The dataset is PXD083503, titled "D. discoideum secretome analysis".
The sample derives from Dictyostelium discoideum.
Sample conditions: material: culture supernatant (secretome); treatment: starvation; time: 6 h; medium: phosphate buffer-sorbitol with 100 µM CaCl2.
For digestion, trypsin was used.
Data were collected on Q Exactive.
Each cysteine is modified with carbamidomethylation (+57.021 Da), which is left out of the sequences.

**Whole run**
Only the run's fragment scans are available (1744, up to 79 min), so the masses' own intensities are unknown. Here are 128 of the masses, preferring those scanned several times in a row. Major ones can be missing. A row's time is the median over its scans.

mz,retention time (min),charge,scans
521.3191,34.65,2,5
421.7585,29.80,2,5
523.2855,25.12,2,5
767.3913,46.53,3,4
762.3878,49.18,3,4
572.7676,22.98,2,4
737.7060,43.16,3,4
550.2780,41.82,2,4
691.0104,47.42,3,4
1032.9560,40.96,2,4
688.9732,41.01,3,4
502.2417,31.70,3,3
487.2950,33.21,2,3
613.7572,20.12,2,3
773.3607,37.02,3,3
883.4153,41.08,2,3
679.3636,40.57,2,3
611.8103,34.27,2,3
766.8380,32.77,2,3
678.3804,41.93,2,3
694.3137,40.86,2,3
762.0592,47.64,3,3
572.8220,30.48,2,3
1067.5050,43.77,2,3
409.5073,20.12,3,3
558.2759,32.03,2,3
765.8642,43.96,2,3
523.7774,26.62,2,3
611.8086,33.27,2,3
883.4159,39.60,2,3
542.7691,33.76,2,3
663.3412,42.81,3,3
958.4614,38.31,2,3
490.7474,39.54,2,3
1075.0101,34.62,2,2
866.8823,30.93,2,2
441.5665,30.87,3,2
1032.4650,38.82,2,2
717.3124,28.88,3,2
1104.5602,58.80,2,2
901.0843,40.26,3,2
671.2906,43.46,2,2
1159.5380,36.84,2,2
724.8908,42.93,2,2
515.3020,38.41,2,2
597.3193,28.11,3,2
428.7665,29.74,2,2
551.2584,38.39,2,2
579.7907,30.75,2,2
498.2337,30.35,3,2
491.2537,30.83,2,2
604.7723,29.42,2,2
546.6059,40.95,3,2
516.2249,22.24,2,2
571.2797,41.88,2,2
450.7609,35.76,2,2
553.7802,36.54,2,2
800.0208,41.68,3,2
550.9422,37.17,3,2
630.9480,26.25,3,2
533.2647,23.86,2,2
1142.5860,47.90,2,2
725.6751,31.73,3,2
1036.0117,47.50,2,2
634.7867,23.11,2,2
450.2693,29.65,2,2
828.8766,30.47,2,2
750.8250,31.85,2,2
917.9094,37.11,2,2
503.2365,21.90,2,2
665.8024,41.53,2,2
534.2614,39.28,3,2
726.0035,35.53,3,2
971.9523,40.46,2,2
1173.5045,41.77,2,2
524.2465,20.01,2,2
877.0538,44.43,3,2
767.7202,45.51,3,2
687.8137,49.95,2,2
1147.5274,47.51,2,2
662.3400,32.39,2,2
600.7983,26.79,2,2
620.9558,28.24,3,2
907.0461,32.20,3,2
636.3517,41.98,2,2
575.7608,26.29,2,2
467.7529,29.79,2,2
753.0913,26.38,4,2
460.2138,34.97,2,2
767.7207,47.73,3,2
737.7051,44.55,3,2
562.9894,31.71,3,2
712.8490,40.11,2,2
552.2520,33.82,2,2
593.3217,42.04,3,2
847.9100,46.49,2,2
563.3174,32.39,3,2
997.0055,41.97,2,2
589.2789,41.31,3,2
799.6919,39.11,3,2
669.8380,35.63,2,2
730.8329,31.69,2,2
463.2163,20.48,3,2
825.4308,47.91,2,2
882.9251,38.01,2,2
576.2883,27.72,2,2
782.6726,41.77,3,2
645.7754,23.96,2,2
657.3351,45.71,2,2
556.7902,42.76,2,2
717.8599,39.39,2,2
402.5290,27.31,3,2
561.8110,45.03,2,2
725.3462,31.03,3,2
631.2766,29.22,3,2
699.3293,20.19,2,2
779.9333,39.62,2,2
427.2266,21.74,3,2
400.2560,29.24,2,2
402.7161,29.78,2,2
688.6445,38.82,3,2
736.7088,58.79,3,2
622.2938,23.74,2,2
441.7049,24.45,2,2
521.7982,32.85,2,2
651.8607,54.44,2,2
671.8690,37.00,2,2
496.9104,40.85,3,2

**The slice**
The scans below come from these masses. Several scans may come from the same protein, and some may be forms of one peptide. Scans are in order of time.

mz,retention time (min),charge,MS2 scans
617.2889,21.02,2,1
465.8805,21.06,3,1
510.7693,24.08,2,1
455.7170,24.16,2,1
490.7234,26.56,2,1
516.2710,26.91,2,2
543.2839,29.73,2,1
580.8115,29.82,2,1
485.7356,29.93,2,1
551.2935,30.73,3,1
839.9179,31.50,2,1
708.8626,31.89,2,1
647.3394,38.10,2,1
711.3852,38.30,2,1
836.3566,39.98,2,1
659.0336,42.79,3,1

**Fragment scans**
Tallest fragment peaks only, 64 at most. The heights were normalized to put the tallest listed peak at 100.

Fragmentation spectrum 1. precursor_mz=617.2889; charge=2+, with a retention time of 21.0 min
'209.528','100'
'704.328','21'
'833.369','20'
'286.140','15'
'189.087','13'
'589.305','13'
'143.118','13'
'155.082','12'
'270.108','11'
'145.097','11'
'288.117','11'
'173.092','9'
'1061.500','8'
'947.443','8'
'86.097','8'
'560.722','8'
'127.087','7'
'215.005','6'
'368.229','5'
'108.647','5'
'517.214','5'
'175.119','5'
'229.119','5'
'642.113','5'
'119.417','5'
ID: ATDLEDNSNVR
Posterior probability: 99%
From: Integrin beta-like protein A (sibA, Q54KF7)
Peak annotations: Imm-L/I 86.097, a2 145.097, b2-H2O 155.082, b2 173.092, y1 175.119, b3-H2O 270.108, b3 288.117, y5 589.305, y6 704.328, y7 833.369, y9 1061.500

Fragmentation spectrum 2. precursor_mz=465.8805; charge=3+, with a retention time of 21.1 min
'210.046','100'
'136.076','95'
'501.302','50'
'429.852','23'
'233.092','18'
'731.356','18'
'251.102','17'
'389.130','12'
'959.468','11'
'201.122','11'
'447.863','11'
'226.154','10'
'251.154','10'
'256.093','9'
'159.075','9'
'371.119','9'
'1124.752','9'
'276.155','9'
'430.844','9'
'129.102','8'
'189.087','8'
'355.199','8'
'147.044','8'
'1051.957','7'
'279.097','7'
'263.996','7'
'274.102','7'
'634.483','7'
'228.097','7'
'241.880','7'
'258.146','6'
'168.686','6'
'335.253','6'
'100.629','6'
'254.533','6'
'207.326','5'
ID: YDGTDIDDPKEK
Posterior probability: 90%
From: Integrin beta-like protein A (sibA, Q54KF7)
Peak annotations: y1-H2O 129.102, Imm-Y 136.076, int(GT) 159.075, int(PK) 226.154, a2 251.102, y4^2 251.154, int(DGT-H2O) 256.093, y2-H2O 258.146, int(DGT) 274.102, y2 276.155, b2 279.097, int(PKE) 355.199, int(DGTD) 389.130, y4 501.302, y6 731.356, y8 959.468

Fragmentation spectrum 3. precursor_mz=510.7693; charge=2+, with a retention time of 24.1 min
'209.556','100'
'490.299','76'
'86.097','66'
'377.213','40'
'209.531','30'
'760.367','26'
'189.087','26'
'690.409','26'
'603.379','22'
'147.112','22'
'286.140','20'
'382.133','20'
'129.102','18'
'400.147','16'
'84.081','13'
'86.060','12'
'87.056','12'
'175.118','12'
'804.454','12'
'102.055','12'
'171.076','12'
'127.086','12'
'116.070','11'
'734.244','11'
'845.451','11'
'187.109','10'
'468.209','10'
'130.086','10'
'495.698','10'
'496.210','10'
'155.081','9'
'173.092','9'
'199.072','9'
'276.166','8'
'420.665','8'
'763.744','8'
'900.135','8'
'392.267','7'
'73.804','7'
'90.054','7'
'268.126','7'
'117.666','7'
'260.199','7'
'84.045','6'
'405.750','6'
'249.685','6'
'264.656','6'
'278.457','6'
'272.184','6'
ID: ESNSIITTR
Posterior probability: 99%
From: Uncharacterized protein (DDB_G0286307, Q54LY3)
Peak annotations: Imm-E-H2O 84.045, Imm-L/I 86.097, Imm-N 87.056, a1 102.055, y1 175.118, a2 189.087, b2-H2O 199.072, y2 276.166, y3 377.213, b4-H2O 400.147, y4 490.299, y5 603.379, y6 690.409, y7 804.454

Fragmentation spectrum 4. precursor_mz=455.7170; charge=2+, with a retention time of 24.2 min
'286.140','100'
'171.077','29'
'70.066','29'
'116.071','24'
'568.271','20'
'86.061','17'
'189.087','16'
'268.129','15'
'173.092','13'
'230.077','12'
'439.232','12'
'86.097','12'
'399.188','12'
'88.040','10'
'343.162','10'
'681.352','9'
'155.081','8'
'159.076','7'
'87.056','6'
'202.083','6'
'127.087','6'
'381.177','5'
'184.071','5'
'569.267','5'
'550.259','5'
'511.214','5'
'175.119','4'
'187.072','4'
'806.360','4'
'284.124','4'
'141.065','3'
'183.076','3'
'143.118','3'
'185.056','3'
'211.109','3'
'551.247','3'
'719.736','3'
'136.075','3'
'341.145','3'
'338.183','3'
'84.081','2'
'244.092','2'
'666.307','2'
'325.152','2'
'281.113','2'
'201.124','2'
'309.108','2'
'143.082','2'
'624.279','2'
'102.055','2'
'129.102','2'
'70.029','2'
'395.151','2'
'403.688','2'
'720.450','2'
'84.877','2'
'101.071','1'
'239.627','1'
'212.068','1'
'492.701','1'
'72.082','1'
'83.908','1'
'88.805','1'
ID: NDLETYR
Posterior probability: 98%
From: Purple acid phosphatase (DDB_G0268222, Q55F77)
Peak annotations: Imm-L/I 86.097, a1 87.056, Imm-D 88.040, Imm-E 102.055, Imm-Y 136.075, y1 175.119, a2 202.083, b2-H2O 212.068, b2 230.077, b3-H2O 325.152, y2 338.183, b3 343.162, y3 439.232, y4-H2O 550.259, y4-NH3 551.247, y4 568.271, y5 681.352

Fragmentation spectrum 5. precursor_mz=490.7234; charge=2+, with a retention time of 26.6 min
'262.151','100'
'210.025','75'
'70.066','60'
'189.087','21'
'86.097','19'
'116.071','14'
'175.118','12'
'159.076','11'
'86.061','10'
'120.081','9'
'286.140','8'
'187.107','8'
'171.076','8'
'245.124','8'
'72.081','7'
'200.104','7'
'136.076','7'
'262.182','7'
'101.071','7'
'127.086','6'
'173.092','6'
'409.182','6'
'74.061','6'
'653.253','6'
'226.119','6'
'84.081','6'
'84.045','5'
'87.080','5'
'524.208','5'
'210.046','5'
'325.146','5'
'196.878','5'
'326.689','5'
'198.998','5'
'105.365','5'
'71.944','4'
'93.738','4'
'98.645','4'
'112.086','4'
ID: not identified

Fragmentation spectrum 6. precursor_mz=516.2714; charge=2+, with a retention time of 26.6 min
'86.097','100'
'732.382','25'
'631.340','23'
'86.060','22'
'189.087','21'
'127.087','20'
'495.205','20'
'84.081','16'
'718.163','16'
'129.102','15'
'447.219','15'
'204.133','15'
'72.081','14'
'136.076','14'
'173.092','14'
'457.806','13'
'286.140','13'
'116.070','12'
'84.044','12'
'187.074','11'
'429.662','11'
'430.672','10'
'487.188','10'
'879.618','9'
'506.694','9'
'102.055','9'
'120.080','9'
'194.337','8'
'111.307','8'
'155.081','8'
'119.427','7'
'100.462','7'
ID: not identified

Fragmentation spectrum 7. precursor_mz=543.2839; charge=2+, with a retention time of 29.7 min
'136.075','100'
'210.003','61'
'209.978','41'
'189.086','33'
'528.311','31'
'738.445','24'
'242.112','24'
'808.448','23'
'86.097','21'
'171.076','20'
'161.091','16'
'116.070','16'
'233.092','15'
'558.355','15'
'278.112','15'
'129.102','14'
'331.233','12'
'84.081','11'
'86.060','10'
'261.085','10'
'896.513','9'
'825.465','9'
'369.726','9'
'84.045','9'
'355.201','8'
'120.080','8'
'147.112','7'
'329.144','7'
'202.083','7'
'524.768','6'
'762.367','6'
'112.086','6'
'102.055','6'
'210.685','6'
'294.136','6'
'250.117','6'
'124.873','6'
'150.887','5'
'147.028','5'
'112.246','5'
ID: YNSYVQIAK
Posterior probability: 60%
Not ruled out: anything else, 40%
From: CN hydrolase domain-containing protein (DDB_G0279675, Q54WG1), if the peptide is right
Peak annotations: Imm-Q-NH3 84.045, Imm-K-NH3 84.081, Imm-L/I 86.097, y1-H2O 129.102, Imm-Y 136.075, y1 147.112, a2 250.117, b2-NH3 261.085, b2 278.112, y3 331.233, y5 558.355, y7 808.448

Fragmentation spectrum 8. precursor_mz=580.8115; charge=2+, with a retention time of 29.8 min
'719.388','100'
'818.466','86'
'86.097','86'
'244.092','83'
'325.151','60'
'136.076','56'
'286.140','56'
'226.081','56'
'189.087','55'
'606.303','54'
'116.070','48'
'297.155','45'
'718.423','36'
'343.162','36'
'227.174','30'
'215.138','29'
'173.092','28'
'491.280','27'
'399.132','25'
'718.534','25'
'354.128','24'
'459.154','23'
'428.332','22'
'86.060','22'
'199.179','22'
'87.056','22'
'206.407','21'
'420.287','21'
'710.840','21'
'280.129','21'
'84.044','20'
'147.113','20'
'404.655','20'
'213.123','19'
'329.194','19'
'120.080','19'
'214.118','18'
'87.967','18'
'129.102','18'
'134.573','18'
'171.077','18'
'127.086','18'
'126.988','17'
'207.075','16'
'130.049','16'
ID: ENVVLDSSVAK
Posterior probability: 99%
From: Integrin beta-like protein A (sibA, Q54KF7)
Peak annotations: Imm-E-H2O 84.044, Imm-L/I 86.097, Imm-N 87.056, y1-H2O 129.102, y1 147.113, int(NV) 214.118, b2-H2O 226.081, b2 244.092, b3-H2O 325.151, b3 343.162, y5 491.280, y6 606.303, y7 719.388, y8 818.466

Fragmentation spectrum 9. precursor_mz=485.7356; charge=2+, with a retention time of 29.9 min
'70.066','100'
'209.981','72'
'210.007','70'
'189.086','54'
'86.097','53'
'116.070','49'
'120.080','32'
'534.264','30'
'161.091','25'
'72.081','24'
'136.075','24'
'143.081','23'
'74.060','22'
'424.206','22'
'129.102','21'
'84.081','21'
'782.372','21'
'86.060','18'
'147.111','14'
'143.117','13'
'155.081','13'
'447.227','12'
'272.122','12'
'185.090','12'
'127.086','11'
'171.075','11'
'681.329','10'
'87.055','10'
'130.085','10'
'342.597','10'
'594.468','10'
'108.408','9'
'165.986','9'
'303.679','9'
ID: STTFSNWK
Posterior probability: 95%
From: Purple acid phosphatase (DDB_G0268222, Q55F77)
Peak annotations: Imm-T 74.060, Imm-K-NH3 84.081, Imm-N 87.055, Imm-F 120.080, y1-H2O 129.102, y1-NH3 130.085, y1 147.111, a2 161.091, b2-H2O 171.075, b2 189.086, b3-H2O 272.122, y3 447.227, y4 534.264, y5 681.329, y6 782.372

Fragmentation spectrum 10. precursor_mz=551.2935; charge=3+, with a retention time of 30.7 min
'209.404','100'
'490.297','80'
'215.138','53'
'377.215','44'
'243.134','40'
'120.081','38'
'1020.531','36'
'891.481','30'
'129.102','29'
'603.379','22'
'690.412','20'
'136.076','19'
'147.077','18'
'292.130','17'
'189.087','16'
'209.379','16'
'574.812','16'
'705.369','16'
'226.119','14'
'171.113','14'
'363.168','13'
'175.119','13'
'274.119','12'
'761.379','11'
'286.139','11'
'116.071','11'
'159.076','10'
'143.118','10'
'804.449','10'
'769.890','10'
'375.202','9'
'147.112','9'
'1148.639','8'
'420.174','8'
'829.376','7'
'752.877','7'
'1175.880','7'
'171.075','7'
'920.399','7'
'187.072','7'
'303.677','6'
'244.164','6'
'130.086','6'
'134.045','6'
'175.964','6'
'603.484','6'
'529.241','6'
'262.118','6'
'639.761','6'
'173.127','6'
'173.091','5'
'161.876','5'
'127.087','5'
Against scan 3, this peptide measures about 631.33 Da heavier. Shared peaks include scan 3's y1, y3, y4, y5, y6 and y7.
ID: IEFNKESNSIITTR
Posterior probability: 99%
From: Uncharacterized protein (DDB_G0286307, Q54LY3)
Peak annotations: Imm-F 120.081, y1 175.119, a2 215.138, b2 243.134, int(FN) 262.118, y3 377.215, y4 490.297, y10^2 574.812, y5 603.379, y6 690.412, y12^2 705.369, b6 761.379, y13^2 769.890, y7 804.449, y8 891.481, y9 1020.531, y10 1148.639

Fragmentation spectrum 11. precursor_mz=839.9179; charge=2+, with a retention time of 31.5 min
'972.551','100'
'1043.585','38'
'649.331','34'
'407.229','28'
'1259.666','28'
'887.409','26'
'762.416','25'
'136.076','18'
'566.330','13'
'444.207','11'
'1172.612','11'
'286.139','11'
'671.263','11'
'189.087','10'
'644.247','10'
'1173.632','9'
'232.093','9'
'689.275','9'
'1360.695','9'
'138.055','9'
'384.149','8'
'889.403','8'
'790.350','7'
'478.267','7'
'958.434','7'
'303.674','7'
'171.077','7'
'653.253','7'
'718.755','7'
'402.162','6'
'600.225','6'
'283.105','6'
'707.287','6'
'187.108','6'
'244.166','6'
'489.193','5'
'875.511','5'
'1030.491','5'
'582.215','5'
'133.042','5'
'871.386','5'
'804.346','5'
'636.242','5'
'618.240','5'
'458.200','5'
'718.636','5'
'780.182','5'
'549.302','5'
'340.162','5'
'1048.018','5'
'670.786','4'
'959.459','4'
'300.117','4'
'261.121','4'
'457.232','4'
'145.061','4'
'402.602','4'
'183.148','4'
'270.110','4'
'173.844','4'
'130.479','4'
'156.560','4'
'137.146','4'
ID: SGSSTSEAPIIGNAPYK
Posterior probability: 99%
From: Integrin beta-like protein A (sibA, Q54KF7)
Peak annotations: Imm-Y 136.076, b2 145.061, int(ST-H2O) 171.077, int(ST) 189.087, b3 232.093, int(GNAP) 340.162, b5-H2O 402.162, y3 407.229, y4 478.267, b6-H2O 489.193, int(PIIGNA) 566.330, b7-H2O 618.240, b7 636.242, y6 649.331, b8-H2O 689.275, b8 707.287, y7 762.416, b9 804.346, y8 875.511, y9 972.551, b11 1030.491, y10 1043.585, y11 1172.612, y12 1259.666, y13 1360.695

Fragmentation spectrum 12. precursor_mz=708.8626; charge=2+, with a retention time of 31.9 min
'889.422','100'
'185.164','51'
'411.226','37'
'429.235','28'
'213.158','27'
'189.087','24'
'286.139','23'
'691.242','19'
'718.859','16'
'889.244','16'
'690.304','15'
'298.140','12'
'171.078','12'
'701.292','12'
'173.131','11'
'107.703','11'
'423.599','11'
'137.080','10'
ID: VIDTVPTDLSDNK
Posterior probability: 80%
Not ruled out: anything else, 20%
From: Integrin beta-like protein A (sibA, Q54KF7), if the peptide is right
Peak annotations: a2 185.164, b2 213.158, b4-H2O 411.226, b4 429.235, y8 889.422

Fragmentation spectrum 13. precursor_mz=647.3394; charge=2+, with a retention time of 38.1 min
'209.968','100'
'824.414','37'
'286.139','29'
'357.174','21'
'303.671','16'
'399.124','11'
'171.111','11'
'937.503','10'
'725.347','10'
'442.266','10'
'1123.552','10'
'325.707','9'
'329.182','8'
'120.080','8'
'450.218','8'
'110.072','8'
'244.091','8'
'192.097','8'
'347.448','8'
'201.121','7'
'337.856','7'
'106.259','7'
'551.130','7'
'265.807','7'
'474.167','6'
ID: IGDAIVQFSESK
Posterior probability: 99%
From: Purple acid phosphatase (DDB_G0268222, Q55F77)
Peak annotations: Imm-F 120.080, b2 171.111, int(GDA) 244.091, b3 286.139, a4 329.182, b4 357.174, y4 450.218, y6 725.347, y7 824.414, y8 937.503, y10 1123.552

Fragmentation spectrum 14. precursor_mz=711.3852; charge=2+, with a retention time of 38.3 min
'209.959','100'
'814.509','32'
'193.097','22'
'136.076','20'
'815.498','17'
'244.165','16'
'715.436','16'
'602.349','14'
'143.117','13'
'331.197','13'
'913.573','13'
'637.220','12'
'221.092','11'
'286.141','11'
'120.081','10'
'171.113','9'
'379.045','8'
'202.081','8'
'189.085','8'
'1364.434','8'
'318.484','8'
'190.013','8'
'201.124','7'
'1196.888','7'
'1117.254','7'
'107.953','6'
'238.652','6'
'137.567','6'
ID: GYSNSVVLTGLSPK
Posterior probability: 99%
From: Purple acid phosphatase (DDB_G0268222, Q55F77)
Peak annotations: Imm-Y 136.076, a2 193.097, b2 221.092, y2 244.165, y3 331.197, y6 602.349, y7 715.436, y8 814.509, y9 913.573

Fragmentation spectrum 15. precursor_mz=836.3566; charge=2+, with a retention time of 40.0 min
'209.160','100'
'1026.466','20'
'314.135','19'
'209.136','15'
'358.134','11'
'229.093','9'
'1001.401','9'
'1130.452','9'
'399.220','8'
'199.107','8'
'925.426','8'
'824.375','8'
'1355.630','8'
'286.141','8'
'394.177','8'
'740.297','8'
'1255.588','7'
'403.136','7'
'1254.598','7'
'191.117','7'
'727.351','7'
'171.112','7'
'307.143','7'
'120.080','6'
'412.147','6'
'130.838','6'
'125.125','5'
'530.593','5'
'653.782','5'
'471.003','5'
ID: NNEALENFCDFNGK
Posterior probability: 90%
From: Uncharacterized protein (DDB_G0286307, Q54LY3)
Peak annotations: Imm-F 120.080, b2 229.093, b3 358.134, b4-NH3 412.147, y6 740.297, y8 1001.401, y9 1130.452

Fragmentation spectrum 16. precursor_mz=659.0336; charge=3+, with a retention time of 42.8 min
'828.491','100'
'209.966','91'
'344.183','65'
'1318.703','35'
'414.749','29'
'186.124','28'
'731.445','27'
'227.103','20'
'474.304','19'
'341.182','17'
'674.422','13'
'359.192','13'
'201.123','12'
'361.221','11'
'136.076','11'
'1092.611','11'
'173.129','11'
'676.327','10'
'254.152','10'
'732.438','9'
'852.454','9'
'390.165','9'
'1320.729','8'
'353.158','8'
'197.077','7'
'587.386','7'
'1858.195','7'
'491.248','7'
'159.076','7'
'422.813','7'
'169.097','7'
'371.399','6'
ID: ASISIGKPEYTPGSLLSVR
Posterior probability: 99%
From: Uncharacterized protein (DDB_G0286307, Q54LY3)
Peak annotations: Imm-Y 136.076, b2 159.076, int(SI-CO) 173.129, int(GK) 186.124, int(SI) 201.123, int(PE) 227.103, b3-H2O 254.152, b4-H2O 341.182, b4 359.192, y3 361.221, int(PEY) 390.165, y8^2 414.749, y4 474.304, y5 587.386, y6 674.422, y7 731.445, y8 828.491, y16^2 852.454, y10 1092.611, y12 1318.703

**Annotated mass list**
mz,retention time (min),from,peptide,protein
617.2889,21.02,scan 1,ATDLEDNSNVR,sibA
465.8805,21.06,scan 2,YDGTDIDDPKEK,sibA
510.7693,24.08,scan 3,ESNSIITTR,Uncharacterized protein (Q54LY3)
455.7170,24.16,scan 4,NDLETYR,Purple acid phosphatase (Q55F77)
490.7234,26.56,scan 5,unknown,-
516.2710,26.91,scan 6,unknown,-
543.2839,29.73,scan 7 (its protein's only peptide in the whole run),YNSYVQIAK (uncertain),"CN hydrolase domain-containing protein (Q54WG1), if the peptide is right (rests on one peptide)"
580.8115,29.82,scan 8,ENVVLDSSVAK,sibA
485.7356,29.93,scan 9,STTFSNWK,Purple acid phosphatase (Q55F77)
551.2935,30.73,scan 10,IEFNKESNSIITTR,Uncharacterized protein (Q54LY3)
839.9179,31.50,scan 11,SGSSTSEAPIIGNAPYK,sibA
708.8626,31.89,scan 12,VIDTVPTDLSDNK (uncertain),"sibA, if the peptide is right"
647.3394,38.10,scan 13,IGDAIVQFSESK,Purple acid phosphatase (Q55F77)
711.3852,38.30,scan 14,GYSNSVVLTGLSPK,Purple acid phosphatase (Q55F77)
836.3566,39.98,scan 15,NNEALENFCDFNGK,Uncharacterized protein (Q54LY3)
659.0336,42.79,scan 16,ASISIGKPEYTPGSLLSVR,Uncharacterized protein (Q54LY3)

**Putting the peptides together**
- Scans 1, 2, 8 and 11: 4 peptides of Integrin beta-like protein A (sibA, Q54KF7). These scans cover residues 474-484, 1166-1182, 1356-1366 and 1608-1619 of its 1927 residues. Scan 12 may belong here too.
- Scans 3, 10, 15 and 16: 4 peptides of Uncharacterized protein (DDB_G0286307, Q54LY3). These scans cover residues 68-81, 130-148 and 191-204 of its 231 residues.
- Scans 4, 9, 13 and 14: 4 peptides of Purple acid phosphatase (DDB_G0268222, Q55F77). These scans cover residues 103-114, 135-156 and 338-344 of its 492 residues.